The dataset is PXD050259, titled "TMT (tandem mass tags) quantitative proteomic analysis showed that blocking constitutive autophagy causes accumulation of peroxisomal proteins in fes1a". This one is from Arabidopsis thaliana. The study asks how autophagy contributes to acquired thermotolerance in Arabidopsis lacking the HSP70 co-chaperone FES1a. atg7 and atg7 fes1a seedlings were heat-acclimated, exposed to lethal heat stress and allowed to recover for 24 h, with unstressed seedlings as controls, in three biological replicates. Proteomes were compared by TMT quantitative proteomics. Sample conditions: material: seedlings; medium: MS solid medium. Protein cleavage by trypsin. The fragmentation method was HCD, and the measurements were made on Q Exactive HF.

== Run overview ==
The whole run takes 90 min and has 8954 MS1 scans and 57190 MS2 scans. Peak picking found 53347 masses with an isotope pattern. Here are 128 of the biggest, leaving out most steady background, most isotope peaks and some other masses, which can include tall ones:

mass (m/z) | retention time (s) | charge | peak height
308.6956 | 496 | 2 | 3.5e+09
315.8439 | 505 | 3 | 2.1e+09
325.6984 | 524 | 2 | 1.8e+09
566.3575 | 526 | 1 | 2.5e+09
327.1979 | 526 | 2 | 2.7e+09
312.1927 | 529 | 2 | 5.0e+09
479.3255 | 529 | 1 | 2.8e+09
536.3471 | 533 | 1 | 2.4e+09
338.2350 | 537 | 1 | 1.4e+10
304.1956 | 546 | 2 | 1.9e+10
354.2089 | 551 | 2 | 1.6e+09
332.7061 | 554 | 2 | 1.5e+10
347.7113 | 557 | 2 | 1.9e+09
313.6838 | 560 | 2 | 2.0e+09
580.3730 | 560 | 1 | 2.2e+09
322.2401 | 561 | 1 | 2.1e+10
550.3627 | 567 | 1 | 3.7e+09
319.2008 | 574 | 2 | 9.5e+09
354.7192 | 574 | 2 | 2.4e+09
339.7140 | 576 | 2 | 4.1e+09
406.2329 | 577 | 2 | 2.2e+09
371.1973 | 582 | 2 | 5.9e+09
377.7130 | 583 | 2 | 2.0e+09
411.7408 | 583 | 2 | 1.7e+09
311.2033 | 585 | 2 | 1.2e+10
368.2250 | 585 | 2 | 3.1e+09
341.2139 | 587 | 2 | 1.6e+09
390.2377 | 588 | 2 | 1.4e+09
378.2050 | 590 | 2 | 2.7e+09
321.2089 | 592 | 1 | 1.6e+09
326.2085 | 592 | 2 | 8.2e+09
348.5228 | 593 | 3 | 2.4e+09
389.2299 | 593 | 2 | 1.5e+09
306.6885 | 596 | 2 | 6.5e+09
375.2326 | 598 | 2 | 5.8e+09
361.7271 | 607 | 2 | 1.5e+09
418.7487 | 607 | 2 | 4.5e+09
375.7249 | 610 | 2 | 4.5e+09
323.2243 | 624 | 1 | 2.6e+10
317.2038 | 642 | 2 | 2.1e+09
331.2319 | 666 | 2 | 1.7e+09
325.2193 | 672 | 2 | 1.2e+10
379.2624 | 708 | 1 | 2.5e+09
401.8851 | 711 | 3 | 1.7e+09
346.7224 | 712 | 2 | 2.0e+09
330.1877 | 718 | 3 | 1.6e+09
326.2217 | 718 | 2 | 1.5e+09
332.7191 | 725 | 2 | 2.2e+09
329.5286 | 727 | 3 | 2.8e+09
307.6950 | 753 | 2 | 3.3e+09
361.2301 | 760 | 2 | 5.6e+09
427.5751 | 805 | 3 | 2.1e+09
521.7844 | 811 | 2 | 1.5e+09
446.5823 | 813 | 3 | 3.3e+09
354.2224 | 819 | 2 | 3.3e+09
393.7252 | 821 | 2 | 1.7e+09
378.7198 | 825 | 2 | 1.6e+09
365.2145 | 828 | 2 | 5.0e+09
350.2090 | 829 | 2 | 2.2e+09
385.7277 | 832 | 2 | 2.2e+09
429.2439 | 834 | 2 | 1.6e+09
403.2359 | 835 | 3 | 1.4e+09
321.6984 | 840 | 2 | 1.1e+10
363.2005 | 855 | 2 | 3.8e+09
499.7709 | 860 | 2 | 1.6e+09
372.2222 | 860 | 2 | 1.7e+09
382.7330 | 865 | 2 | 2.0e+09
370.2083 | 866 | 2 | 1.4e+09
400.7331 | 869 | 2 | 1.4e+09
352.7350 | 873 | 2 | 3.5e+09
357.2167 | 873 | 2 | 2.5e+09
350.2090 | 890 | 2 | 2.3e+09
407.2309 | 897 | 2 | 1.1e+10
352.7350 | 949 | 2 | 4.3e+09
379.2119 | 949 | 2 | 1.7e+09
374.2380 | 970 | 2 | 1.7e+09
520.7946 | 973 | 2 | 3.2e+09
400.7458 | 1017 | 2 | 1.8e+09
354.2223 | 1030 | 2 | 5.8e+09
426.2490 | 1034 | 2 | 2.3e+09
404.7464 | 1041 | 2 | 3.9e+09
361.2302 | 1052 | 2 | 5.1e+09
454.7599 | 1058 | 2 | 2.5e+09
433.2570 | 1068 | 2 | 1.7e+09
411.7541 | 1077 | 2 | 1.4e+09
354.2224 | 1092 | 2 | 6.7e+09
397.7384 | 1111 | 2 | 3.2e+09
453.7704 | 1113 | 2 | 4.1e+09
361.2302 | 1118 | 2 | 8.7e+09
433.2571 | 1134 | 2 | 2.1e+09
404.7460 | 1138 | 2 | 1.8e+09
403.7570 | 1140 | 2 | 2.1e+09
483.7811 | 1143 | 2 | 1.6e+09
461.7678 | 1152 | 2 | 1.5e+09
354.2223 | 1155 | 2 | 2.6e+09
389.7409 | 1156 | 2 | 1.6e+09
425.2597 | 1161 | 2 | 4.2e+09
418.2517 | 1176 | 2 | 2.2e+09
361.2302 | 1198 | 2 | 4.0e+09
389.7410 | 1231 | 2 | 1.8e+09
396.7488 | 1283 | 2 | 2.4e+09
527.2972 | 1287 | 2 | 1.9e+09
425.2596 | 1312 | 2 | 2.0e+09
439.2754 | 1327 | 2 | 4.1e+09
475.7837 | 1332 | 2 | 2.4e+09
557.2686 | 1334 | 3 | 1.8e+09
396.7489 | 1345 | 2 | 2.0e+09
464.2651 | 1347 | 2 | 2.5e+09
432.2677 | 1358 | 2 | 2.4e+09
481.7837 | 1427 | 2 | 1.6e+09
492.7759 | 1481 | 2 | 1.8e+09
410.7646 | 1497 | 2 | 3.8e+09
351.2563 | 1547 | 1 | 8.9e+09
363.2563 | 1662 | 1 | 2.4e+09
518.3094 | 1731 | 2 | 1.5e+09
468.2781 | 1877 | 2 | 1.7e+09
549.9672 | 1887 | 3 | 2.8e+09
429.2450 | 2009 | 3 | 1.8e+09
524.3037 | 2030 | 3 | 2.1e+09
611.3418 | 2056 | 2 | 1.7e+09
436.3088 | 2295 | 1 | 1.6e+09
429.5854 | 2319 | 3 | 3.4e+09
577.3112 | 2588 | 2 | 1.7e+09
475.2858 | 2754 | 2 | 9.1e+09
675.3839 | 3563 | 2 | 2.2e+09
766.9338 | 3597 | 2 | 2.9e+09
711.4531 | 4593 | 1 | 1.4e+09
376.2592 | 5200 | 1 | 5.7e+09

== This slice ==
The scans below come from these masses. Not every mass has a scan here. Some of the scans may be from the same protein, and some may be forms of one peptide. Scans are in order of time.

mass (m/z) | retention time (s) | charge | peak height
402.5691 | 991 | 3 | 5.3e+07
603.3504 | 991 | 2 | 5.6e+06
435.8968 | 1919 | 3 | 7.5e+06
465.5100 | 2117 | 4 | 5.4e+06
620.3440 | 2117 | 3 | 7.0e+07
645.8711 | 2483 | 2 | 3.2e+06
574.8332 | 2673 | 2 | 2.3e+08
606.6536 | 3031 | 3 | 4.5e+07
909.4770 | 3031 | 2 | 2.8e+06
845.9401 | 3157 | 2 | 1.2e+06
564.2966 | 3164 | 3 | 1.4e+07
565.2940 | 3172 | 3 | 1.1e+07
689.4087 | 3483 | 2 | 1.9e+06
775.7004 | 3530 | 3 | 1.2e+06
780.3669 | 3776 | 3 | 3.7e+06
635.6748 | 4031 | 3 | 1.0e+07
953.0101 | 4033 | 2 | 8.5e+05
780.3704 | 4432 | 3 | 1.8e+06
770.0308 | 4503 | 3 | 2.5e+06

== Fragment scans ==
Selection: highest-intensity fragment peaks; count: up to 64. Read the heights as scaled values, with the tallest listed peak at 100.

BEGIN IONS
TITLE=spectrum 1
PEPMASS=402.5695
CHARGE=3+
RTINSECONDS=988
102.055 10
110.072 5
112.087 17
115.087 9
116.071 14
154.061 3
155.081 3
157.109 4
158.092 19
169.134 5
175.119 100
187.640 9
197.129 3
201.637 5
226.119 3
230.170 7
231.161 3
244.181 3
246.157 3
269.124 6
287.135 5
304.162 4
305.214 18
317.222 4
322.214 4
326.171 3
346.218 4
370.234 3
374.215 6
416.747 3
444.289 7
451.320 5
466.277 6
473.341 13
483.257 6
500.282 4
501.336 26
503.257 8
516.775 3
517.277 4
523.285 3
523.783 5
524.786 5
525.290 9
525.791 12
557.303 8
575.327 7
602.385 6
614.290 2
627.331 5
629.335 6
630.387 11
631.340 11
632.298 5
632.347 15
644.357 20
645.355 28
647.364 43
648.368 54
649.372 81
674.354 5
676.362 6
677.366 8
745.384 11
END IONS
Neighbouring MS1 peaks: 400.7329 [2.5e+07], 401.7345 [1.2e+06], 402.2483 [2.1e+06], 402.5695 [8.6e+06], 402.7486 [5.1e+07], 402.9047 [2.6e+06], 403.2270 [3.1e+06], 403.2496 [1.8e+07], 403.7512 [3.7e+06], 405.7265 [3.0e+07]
Best candidate: [TMTpro]-RLEEQAR, probability 99%
Protein: NAD-dependent malic enzyme 1, mitochondrial (NAD-ME1, Q9SIU0)
Interpreted peaks: 175.119 y1, 246.157 y2, 374.215 y3, 503.257 y4, 632.298 y5, 745.384 y6, 231.161 b1++, 416.747 b4++, 157.109 y1-H2O, 158.092 y1-NH3, 614.290 y5-H2O, 102.055 E immonium, 112.087 R-NH3 immonium, 305.214 cleaved tag

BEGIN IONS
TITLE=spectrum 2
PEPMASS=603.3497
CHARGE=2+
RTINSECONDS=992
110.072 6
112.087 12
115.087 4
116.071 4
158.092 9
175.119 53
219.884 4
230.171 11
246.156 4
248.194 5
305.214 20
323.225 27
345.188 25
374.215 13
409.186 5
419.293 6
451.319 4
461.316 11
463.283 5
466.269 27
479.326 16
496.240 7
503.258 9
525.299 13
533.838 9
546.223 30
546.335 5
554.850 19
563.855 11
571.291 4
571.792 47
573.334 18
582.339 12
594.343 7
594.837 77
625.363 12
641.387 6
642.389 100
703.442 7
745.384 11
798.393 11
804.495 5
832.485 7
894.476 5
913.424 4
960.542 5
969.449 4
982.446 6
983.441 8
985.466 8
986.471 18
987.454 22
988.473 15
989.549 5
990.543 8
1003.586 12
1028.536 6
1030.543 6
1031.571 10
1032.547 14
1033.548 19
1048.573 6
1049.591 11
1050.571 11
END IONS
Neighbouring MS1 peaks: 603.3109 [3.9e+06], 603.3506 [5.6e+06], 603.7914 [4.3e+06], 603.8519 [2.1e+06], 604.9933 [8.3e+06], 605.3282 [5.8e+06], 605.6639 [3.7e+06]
Same neutral mass as scan 1, in a different charge state and at about the same time. The peaks in common include scan 1's y1, y2, y3, y4 and y6.
Best candidate: [TMTpro]-RLEEQAR, probability 95%
Protein: NAD-dependent malic enzyme 1, mitochondrial (NAD-ME1, Q9SIU0)
Interpreted peaks: 175.119 y1, 246.156 y2, 374.215 y3, 503.258 y4, 745.384 y6, 461.316 b1, 703.442 b3, 832.485 b4, 960.542 b5, 158.092 y1-NH3, 804.495 a4, 594.343 parent-H2O++, 594.837 parent-NH3++, 112.087 R-NH3 immonium, 305.214 cleaved tag

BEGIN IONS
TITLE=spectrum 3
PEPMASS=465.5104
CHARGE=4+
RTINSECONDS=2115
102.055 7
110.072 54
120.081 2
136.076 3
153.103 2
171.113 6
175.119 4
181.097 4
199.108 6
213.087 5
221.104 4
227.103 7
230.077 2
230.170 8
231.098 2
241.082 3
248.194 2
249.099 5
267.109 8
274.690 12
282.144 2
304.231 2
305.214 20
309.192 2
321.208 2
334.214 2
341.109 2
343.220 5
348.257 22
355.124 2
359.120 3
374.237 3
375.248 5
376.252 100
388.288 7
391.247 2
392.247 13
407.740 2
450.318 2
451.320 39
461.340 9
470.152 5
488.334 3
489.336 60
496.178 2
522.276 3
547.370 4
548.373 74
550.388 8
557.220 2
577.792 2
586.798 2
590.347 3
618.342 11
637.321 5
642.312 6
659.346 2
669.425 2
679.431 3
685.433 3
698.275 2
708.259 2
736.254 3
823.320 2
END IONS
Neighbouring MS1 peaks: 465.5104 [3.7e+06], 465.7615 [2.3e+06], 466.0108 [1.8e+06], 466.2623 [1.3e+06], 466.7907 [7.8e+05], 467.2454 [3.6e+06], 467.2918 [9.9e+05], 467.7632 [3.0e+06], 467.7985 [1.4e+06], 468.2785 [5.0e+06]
Best candidate: [TMTpro]-ALPTENDEHPK[TMTpro], probability 99%
Protein: Large ribosomal subunit protein eL20x (RPL18AC, Q9LUD4)
Interpreted peaks: 451.320 y1, 548.373 y2, 274.690 y2++, 685.433 y3, 343.220 y3++, 407.740 y4++, 522.276 y6++, 586.798 y7++, 637.321 y8++, 376.252 b1, 489.336 b2, 577.792 y7-H2O++, 669.425 b4-H2O, 348.257 a1, 461.340 a2, 171.113 int(PT-CO), 181.097 int(PT-H2O), 199.108 int(PT), 213.087 int(TE-H2O), 230.077 int(ND), 231.098 int(TE), 249.099 int(EH-H2O), 267.109 int(EH), 341.109 int(END-H2O), 359.120 int(END), 496.178 int(NDEH), 557.220 int(PTEND), 102.055 E immonium, 110.072 H immonium, 305.214 cleaved tag

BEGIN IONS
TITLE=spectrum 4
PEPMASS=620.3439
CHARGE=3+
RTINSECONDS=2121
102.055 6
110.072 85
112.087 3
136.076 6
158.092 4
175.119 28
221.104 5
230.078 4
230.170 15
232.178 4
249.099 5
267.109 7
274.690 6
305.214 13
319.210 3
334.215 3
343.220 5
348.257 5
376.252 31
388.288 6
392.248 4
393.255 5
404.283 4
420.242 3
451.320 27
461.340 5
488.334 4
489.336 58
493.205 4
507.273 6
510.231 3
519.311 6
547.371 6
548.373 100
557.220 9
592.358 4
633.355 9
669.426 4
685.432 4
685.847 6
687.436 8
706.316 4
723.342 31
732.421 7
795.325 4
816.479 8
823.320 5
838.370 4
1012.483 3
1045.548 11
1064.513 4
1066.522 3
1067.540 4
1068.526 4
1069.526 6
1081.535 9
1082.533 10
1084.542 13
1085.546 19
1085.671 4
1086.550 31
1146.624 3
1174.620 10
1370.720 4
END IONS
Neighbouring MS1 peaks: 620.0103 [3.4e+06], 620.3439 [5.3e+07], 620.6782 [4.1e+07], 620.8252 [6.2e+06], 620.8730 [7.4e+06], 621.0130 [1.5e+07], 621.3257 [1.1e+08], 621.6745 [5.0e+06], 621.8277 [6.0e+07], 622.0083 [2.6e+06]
Same neutral mass as scan 3, at another charge and at about the same time. Shared peaks include that scan's b1, b2, y1, y2, y2++, y3 and y3++.
Best candidate: [TMTpro]-ALPTENDEHPK[TMTpro], probability 99%
Protein: Large ribosomal subunit protein eL20x (RPL18AC, Q9LUD4)
Interpreted peaks: 451.320 y1, 548.373 y2, 274.690 y2++, 685.432 y3, 343.220 y3++, 685.847 y9++, 376.252 b1, 489.336 b2, 687.436 b4, 816.479 b5, 1045.548 b7, 669.426 b4-H2O, 348.257 a1, 461.340 a2, 230.078 int(ND), 249.099 int(EH-H2O), 267.109 int(EH), 557.220 int(PTEND), 102.055 E immonium, 110.072 H immonium, 305.214 cleaved tag
Further peaks fit a co-eluting peptide: [TMTpro]-VDNVYGDR (2+, m/z 621.33): 175.119 y1, 510.231 y4, 519.311 b2, 633.355 b3, 723.342 y6, 732.421 b4, 838.370 y7, 1067.540 b7

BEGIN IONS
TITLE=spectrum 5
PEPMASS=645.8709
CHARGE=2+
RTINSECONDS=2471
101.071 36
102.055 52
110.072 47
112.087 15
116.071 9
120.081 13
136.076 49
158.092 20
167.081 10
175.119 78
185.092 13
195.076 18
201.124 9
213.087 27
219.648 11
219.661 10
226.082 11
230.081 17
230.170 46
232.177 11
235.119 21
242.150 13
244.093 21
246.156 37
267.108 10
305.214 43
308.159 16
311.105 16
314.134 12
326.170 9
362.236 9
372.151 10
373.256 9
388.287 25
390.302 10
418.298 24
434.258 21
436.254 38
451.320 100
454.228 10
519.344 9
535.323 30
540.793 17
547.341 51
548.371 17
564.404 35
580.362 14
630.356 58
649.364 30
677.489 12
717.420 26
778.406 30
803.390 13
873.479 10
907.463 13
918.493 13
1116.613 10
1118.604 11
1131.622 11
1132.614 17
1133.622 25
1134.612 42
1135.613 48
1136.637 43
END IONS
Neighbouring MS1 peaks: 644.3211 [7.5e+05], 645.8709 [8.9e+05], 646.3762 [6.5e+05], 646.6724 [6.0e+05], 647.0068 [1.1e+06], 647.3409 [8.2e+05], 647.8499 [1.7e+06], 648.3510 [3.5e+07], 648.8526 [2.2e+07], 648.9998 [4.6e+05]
Best candidate: [TMTpro]-LQDGAEVVR, probability 90%
Protein: Palmitoyl-acyl carrier protein thioesterase, chloroplastic (FATB, Q9SJE2)
Interpreted peaks: 175.119 y1, 373.256 y3, 630.356 y6, 418.298 b1, 918.493 b6, 1116.613 b8, 158.092 y1-NH3, 390.302 a1, 101.071 Q immonium, 102.055 E immonium, 112.087 R-NH3 immonium, 305.214 cleaved tag

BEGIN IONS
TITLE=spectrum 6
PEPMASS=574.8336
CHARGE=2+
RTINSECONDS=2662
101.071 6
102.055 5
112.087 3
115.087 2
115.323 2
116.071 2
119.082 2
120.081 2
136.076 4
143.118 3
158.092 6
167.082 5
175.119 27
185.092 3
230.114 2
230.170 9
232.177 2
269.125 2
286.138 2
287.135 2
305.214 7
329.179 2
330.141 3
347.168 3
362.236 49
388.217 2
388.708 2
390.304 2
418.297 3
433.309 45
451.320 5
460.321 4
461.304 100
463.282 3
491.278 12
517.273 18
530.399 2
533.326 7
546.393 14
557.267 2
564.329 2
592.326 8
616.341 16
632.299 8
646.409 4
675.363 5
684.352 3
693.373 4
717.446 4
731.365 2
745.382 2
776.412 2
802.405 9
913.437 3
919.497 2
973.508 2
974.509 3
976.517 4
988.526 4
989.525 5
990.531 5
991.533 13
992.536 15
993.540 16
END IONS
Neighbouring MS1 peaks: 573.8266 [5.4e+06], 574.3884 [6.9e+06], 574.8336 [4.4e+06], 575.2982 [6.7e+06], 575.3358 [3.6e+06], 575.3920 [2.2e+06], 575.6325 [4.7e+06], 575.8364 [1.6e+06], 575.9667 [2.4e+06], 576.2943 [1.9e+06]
Best candidate: [TMTpro]-LDIAQER, probability 90%
Protein: Nucleolin 1 (NUCL1, Q9FVQ1)
Interpreted peaks: 175.119 y1, 616.341 y5, 731.365 y6, 418.297 b1, 533.326 b2, 646.409 b3, 717.446 b4, 158.092 y1-NH3, 287.135 y2-NH3, 390.304 a1, 101.071 Q immonium, 102.055 E immonium, 112.087 R-NH3 immonium, 305.214 cleaved tag

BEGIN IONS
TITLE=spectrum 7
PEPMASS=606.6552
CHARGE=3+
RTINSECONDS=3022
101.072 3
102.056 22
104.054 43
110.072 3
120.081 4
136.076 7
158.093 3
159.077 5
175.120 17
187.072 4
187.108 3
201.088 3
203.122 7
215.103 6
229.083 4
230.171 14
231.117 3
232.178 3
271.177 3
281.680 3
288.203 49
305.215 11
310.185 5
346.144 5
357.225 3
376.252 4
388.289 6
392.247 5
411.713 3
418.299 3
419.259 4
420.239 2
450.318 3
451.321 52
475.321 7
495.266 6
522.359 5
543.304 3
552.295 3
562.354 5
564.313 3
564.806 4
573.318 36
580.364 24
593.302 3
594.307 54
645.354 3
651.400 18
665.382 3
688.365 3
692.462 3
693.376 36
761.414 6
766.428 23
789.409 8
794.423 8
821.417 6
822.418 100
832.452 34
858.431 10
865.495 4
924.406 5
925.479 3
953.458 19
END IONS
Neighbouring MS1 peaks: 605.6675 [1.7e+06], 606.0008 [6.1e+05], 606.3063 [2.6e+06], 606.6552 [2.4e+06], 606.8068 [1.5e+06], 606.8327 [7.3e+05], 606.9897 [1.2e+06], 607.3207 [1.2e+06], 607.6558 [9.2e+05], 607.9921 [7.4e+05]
Best candidate: [TMTpro]-SSDVEMVDAEK[TMTpro], probability 99%
Protein: Nucleolin 1 (NUCL1, Q9FVQ1)
Interpreted peaks: 451.321 y1, 580.364 y2, 651.400 y3, 766.428 y4, 865.495 y5, 392.247 b1, 594.307 b3, 693.376 b4, 822.418 b5, 953.458 b6, 562.354 y2-H2O, 281.680 y2-H2O++, 665.382 a4, 794.423 a5, 159.077 int(DA-CO), 187.072 int(DA), 187.108 int(DV-CO), 201.088 int(AE), 203.122 int(MV-CO), 215.103 int(DV), 231.117 int(MV), 346.144 int(MVD), 102.056 E immonium, 104.054 M immonium, 305.215 cleaved tag

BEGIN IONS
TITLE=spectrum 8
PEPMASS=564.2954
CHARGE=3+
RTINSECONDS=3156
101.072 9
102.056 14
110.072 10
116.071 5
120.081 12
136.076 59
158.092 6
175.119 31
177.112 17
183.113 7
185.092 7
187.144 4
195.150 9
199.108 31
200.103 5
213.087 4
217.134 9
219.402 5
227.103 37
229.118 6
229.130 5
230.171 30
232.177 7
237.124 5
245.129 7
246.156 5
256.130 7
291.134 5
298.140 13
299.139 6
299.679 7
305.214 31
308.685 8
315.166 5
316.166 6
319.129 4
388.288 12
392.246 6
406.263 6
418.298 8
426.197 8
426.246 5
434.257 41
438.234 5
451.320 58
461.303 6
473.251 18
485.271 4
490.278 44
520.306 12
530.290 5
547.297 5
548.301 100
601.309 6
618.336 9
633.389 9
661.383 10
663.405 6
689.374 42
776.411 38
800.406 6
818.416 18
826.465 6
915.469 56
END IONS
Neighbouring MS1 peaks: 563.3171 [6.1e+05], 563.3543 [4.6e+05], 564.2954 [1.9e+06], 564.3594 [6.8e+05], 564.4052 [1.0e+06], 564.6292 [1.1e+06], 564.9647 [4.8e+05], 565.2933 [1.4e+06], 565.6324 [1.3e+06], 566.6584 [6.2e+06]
Best candidate: [TMTpro]-ENIDPEAQPFAR, probability 99%
Protein: NAD-dependent malic enzyme 1, mitochondrial (NAD-ME1, Q9SIU0)
Interpreted peaks: 175.119 y1, 246.156 y2, 490.278 y4, 618.336 y5, 689.374 y6, 818.416 y7, 915.469 y8, 434.257 b1, 548.301 b2, 661.383 b3, 776.411 b4, 158.092 y1-NH3, 229.130 y2-NH3, 473.251 y4-NH3, 601.309 y5-NH3, 800.406 y7-H2O, 530.290 b2-H2O, 406.263 a1, 520.306 a2, 633.389 a3, 185.092 int(DP-CO), 199.108 int(PE-CO), 200.103 int(AQ), 213.087 int(DP), 217.134 int(PF-CO), 227.103 int(PE), 229.118 int(ID), 245.129 int(PF), 298.140 int(PEA), 316.166 int(PFA), 426.197 int(PEAQ), 101.072 Q immonium, 102.056 E immonium, 120.081 F immonium, 305.214 cleaved tag

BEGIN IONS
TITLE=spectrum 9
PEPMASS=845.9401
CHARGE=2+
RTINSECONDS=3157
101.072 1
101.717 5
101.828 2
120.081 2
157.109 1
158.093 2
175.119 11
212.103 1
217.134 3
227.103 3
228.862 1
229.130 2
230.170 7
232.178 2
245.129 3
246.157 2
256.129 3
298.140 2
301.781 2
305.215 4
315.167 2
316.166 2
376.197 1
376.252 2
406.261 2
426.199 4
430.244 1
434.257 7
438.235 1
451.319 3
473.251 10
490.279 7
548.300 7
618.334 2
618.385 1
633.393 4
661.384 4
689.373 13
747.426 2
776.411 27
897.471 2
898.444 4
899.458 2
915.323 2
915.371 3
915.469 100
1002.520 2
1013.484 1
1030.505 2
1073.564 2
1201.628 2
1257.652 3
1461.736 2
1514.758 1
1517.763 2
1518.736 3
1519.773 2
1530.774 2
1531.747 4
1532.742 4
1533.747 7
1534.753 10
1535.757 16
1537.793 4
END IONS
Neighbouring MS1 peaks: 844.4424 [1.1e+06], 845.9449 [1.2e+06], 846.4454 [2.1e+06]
The same neutral mass as scan 8, in a different charge state and at about the same time. Shared peaks include that scan's b3, b4, y1, y2, y4, y5, y6 and y8.
Best candidate: [TMTpro]-ENIDPEAQPFAR, probability 99%
Protein: NAD-dependent malic enzyme 1, mitochondrial (NAD-ME1, Q9SIU0)
Interpreted peaks: 175.119 y1, 246.157 y2, 490.279 y4, 618.334 y5, 689.373 y6, 915.469 y8, 1030.505 y9, 434.257 b1, 548.300 b2, 661.384 b3, 776.411 b4, 157.109 y1-H2O, 158.093 y1-NH3, 229.130 y2-NH3, 376.197 y3-NH3, 473.251 y4-NH3, 898.444 y8-NH3, 406.261 a1, 633.393 a3, 217.134 int(PF-CO), 227.103 int(PE), 245.129 int(PF), 298.140 int(PEA), 316.166 int(PFA), 426.199 int(PEAQ), 101.072 Q immonium, 120.081 F immonium, 305.215 cleaved tag

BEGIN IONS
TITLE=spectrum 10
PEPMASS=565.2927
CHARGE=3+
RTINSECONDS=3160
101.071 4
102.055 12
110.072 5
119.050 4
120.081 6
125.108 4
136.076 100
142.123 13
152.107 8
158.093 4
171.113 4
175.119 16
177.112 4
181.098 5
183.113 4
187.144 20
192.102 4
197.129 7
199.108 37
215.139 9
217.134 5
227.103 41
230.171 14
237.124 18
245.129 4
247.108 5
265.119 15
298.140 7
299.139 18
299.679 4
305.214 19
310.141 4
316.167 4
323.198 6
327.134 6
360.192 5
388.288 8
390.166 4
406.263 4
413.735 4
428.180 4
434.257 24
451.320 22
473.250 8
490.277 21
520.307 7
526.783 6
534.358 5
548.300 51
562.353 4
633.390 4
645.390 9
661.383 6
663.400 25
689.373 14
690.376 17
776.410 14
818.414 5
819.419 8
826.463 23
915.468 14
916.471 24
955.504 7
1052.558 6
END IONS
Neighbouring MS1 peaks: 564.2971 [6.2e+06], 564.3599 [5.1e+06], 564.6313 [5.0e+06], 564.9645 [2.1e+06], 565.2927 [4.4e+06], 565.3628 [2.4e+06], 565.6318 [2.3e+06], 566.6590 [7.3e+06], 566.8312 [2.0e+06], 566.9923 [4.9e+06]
Best candidate: [TMTpro]-ENIDPEAQPFAR selected as M+3, probability 90%
Protein: NAD-dependent malic enzyme 1, mitochondrial (NAD-ME1, Q9SIU0)
Interpreted peaks: 175.119 y1, 490.277 y4, 689.373 y6, 818.414 y7, 915.468 y8, 434.257 b1, 548.300 b2, 661.383 b3, 776.410 b4, 158.093 y1-NH3, 473.250 y4-NH3, 406.263 a1, 520.307 a2, 633.390 a3, 298.140 int(PEA), 316.167 int(PFA), 101.071 Q immonium, 102.055 E immonium, 120.081 F immonium, 305.214 cleaved tag, 690.376 y6 iso1, 819.419 y7 iso1, 916.471 y8 iso1

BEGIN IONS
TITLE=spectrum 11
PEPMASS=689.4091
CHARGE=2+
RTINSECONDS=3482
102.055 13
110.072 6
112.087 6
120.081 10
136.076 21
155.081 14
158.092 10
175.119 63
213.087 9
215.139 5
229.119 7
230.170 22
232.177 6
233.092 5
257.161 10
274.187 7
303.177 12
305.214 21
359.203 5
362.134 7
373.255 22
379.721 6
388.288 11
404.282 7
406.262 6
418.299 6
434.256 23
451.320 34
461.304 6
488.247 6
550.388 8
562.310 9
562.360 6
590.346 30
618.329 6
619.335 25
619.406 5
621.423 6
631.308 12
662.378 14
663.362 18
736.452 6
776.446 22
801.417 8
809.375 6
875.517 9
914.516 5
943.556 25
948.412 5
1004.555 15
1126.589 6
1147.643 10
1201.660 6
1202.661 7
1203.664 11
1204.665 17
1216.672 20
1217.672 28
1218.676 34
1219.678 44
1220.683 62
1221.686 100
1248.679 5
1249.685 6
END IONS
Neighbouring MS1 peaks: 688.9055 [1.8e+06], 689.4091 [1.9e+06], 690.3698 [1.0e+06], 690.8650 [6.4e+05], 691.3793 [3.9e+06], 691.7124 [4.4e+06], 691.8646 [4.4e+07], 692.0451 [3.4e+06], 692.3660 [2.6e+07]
Best candidate: [TMTpro]-EGATLVEVVR selected as M+1, probability 99%
Protein: NAD-dependent malic enzyme 1, mitochondrial (NAD-ME1, Q9SIU0)
Interpreted peaks: 175.119 y1, 274.187 y2, 373.255 y3, 943.556 y9, 434.256 b1, 562.310 b3, 663.362 b4, 776.446 b5, 875.517 b6, 1004.555 b7, 158.092 y1-NH3, 257.161 y2-NH3, 406.262 a1, 102.055 E immonium, 112.087 R-NH3 immonium, 305.214 cleaved tag

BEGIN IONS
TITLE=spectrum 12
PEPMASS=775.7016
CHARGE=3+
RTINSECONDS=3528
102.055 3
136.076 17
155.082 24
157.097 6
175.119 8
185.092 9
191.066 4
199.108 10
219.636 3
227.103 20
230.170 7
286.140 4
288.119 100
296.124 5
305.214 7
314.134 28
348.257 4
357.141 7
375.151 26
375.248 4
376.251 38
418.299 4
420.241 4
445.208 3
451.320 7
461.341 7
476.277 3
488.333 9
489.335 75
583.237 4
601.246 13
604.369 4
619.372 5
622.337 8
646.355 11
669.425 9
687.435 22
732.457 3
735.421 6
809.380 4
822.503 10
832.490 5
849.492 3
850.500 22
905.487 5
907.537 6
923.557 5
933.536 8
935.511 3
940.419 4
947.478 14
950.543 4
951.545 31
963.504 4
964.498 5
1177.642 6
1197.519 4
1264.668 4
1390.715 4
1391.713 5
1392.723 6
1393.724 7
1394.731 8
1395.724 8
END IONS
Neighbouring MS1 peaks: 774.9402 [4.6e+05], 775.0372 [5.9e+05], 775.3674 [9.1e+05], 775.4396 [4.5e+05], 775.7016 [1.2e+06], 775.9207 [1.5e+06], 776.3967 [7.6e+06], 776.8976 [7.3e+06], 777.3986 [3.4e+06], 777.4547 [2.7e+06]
Best candidate: [TMTpro]-DTTLNGGVEQM[Oxidation]YTEMASR selected as M+2, probability 25%; alternatively [TMTpro]-DTTLNGGVEQMYTEM[Oxidation]ASR selected as M+2, probability 10%
Protein: Large ribosomal subunit protein eL20x (RPL18AC, Q9LUD4), if the peptide is right
Interpreted peaks for the leading candidate: 175.119 y1, 420.241 b1, 622.337 b3, 735.421 b4, 963.504 b7, 940.419 y8-CH4SO, 1197.519 y10-CH4SO, 935.511 a7, 102.055 E immonium, 136.076 Y immonium, 305.214 cleaved tag

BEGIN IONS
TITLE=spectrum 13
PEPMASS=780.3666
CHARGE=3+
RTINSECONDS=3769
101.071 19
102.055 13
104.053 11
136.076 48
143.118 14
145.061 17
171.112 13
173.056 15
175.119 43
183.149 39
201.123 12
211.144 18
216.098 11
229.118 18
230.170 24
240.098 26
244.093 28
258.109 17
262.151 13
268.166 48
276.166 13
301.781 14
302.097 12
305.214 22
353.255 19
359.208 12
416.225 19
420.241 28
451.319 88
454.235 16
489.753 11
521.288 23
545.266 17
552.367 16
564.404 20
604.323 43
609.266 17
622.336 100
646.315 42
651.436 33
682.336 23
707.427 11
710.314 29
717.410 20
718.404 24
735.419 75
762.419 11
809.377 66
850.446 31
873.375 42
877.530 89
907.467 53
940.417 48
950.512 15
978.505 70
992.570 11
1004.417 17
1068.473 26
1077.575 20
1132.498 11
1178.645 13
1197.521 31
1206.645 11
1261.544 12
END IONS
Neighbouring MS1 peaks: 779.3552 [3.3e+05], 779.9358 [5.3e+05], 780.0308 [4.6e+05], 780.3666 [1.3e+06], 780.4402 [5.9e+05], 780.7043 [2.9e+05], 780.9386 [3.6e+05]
Best candidate: [TMTpro]-DTTLNGGVEQM[Oxidation]YTEM[Oxidation]ASR, probability 99%
Protein: Large ribosomal subunit protein eL20x (RPL18AC, Q9LUD4)
Interpreted peaks: 175.119 y1, 262.151 y2, 609.266 y5, 710.314 y6, 873.375 y7, 420.241 b1, 521.288 b2, 622.336 b3, 735.419 b4, 416.225 y4-CH4SO, 545.266 y5-CH4SO, 646.315 y6-CH4SO, 809.377 y7-CH4SO, 604.323 b3-H2O, 717.410 b4-H2O, 707.427 a4, 101.071 Q immonium, 102.055 E immonium, 104.053 M immonium, 136.076 Y immonium, 305.214 cleaved tag

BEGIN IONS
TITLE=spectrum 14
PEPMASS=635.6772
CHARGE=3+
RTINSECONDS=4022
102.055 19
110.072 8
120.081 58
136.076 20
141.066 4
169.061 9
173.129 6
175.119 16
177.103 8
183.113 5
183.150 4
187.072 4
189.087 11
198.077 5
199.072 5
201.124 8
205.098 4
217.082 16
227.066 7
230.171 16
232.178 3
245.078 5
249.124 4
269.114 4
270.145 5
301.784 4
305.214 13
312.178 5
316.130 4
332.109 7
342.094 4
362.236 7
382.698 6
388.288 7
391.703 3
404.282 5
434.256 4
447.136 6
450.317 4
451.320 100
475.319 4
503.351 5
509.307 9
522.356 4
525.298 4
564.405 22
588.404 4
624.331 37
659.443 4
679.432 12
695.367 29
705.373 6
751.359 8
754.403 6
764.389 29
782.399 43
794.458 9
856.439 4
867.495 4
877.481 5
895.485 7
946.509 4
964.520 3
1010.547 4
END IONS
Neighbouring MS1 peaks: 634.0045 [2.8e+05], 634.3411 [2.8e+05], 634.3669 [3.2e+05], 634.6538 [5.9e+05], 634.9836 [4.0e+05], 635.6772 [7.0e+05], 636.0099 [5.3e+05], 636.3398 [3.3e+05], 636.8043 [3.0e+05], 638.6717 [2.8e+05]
Best candidate: [TMTpro]-GFDASLSEDDIK[TMTpro], probability 99%
Protein: Nucleolin 1 (NUCL1, Q9FVQ1)
Interpreted peaks: 451.320 y1, 564.405 y2, 679.432 y3, 794.458 y4, 362.236 b1, 509.307 b2, 624.331 b3, 695.367 b4, 782.399 b5, 895.485 b6, 764.389 b5-H2O, 877.481 b6-H2O, 754.403 a5, 867.495 a6, 173.129 int(SL-CO), 183.113 int(SL-H2O), 187.072 int(DA), 189.087 int(SE-CO), 199.072 int(SE-H2O), 201.124 int(SL), 217.082 int(SE), 227.066 int(ED-H2O), 245.078 int(ED), 332.109 int(SED), 447.136 int(SEDD), 102.055 E immonium, 120.081 F immonium, 305.214 cleaved tag

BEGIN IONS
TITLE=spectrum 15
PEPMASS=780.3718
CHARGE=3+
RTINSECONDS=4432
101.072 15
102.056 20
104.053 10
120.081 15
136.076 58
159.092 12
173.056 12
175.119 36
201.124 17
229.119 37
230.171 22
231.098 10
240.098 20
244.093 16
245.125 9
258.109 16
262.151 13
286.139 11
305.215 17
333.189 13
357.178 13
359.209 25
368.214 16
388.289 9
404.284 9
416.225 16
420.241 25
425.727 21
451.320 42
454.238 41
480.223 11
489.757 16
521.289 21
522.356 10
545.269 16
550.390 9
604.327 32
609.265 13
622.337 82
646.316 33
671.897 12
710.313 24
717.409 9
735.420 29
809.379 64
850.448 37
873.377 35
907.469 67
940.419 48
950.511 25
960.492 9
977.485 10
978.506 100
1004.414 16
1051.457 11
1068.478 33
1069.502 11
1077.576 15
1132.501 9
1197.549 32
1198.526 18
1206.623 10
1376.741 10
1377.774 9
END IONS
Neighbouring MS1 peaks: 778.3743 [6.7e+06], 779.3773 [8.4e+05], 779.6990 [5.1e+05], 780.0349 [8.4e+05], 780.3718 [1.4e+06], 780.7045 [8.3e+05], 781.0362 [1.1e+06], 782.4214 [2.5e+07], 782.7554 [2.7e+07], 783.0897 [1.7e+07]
The same precursor as scan 13, but 11 min later. The peaks in common include that scan's b2, b3, b4, y1, y2, y5, y6 and y7.
Best candidate: [TMTpro]-DTTLNGGVEQM[Oxidation]YTEM[Oxidation]ASR, probability 90%
Protein: Large ribosomal subunit protein eL20x (RPL18AC, Q9LUD4)
Interpreted peaks: 175.119 y1, 262.151 y2, 333.189 y3, 480.223 y4, 609.265 y5, 710.313 y6, 873.377 y7, 420.241 b1, 521.289 b2, 622.337 b3, 735.420 b4, 245.125 y2-NH3, 416.225 y4-CH4SO, 545.269 y5-CH4SO, 646.316 y6-CH4SO, 809.379 y7-CH4SO, 604.327 b3-H2O, 717.409 b4-H2O, 286.139 int(GVE), 357.178 int(VEQ), 101.072 Q immonium, 102.056 E immonium, 104.053 M immonium, 136.076 Y immonium, 305.215 cleaved tag

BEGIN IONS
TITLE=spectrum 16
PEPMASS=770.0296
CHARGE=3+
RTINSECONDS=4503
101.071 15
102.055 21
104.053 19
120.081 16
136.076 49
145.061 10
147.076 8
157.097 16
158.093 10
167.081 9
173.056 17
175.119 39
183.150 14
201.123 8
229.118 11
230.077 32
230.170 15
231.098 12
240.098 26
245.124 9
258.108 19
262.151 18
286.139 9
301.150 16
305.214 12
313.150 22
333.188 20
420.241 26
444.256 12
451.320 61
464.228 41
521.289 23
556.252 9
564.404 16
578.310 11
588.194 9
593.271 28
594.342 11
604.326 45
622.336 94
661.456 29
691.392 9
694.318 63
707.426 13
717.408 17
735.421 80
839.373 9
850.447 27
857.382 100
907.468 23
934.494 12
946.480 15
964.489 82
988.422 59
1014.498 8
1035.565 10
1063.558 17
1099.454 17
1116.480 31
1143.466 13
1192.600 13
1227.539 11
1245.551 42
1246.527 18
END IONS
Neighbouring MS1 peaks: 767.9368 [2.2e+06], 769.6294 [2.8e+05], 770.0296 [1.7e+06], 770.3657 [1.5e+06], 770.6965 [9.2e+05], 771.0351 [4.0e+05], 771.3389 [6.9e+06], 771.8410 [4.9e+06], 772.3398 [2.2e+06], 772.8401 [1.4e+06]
Relative to scan 13, this peptide measures about 31.01 Da lighter. The peaks in common include that scan's b1, b2, b3, b4, y1 and y2.
Best candidate: [TMTpro]-DTTLN[Deamidated]GGVEQMYTEMASR, probability 99%
Protein: Large ribosomal subunit protein eL20x (RPL18AC, Q9LUD4)
Interpreted peaks: 175.119 y1, 262.151 y2, 333.188 y3, 464.228 y4, 593.271 y5, 694.318 y6, 857.382 y7, 988.422 y8, 1116.480 y9, 420.241 b1, 521.289 b2, 622.336 b3, 735.421 b4, 850.447 b5, 907.468 b6, 964.489 b7, 1063.558 b8, 1192.600 b9, 158.093 y1-NH3, 245.124 y2-NH3, 839.373 y7-H2O, 1099.454 y9-NH3, 604.326 b3-H2O, 717.408 b4-H2O, 946.480 b7-H2O, 594.342 a3, 707.426 a4, 1035.565 a8, 145.061 int(N[Deamidated]G-CO), 157.097 int(GV), 173.056 int(N[Deamidated]G), 201.123 int(LN[Deamidated]-CO), 229.118 int(LN[Deamidated]), 230.077 int(N[Deamidated]GG), 231.098 int(TE), 240.098 int(EQ-H2O), 258.108 int(EQ), 286.139 int(LN[Deamidated]G), 101.071 Q immonium, 102.055 E immonium, 104.053 M immonium, 136.076 Y immonium, 305.214 cleaved tag

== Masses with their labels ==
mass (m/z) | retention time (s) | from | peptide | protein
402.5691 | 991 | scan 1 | [TMTpro]-RLEEQAR | NAD-ME1
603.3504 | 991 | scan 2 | [TMTpro]-RLEEQAR | NAD-ME1
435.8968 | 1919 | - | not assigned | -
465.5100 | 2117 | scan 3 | [TMTpro]-ALPTENDEHPK[TMTpro] | RPL18AC
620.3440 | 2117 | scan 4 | [TMTpro]-ALPTENDEHPK[TMTpro] | RPL18AC
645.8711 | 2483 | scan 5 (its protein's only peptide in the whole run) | [TMTpro]-LQDGAEVVR | FATB (rests on one peptide)
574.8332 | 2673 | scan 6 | [TMTpro]-LDIAQER | NUCL1
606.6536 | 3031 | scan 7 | [TMTpro]-SSDVEMVDAEK[TMTpro] | NUCL1
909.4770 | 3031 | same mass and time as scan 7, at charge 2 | [TMTpro]-SSDVEMVDAEK[TMTpro] | NUCL1
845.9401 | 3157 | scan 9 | [TMTpro]-ENIDPEAQPFAR | NAD-ME1
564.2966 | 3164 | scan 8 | [TMTpro]-ENIDPEAQPFAR | NAD-ME1
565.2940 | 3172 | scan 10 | [TMTpro]-ENIDPEAQPFAR selected as M+3 | NAD-ME1
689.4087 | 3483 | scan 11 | [TMTpro]-EGATLVEVVR selected as M+1 | NAD-ME1
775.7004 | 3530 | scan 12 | [TMTpro]-DTTLNGGVEQM[Oxidation]YTEMASR selected as M+2 (only a guess) | RPL18AC, if the peptide is right
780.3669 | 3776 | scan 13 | [TMTpro]-DTTLNGGVEQM[Oxidation]YTEM[Oxidation]ASR | RPL18AC
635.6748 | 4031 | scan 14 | [TMTpro]-GFDASLSEDDIK[TMTpro] | NUCL1
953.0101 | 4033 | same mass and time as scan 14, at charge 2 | [TMTpro]-GFDASLSEDDIK[TMTpro] | NUCL1
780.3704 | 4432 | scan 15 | [TMTpro]-DTTLNGGVEQM[Oxidation]YTEM[Oxidation]ASR | RPL18AC
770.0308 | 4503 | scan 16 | [TMTpro]-DTTLN[Deamidated]GGVEQMYTEMASR | RPL18AC

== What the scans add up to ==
- Scans 1, 2, 8, 9, 10 and 11: 3 peptides of NAD-dependent malic enzyme 1, mitochondrial (NAD-ME1, Q9SIU0). These scans cover residues 95-101, 392-403 and 415-424 of its 623 residues.
- Scans 3, 4, 13, 15 and 16: 2 peptides of Large ribosomal subunit protein eL20x (RPL18AC, Q9LUD4). These scans cover residues 15-25 and 98-115 of its 178 residues. Scan 12 may belong here too.
- Scans 6, 7 and 14: 3 peptides of Nucleolin 1 (NUCL1, Q9FVQ1). These scans cover residues 269-279, 369-375 and 407-418 of its 557 residues.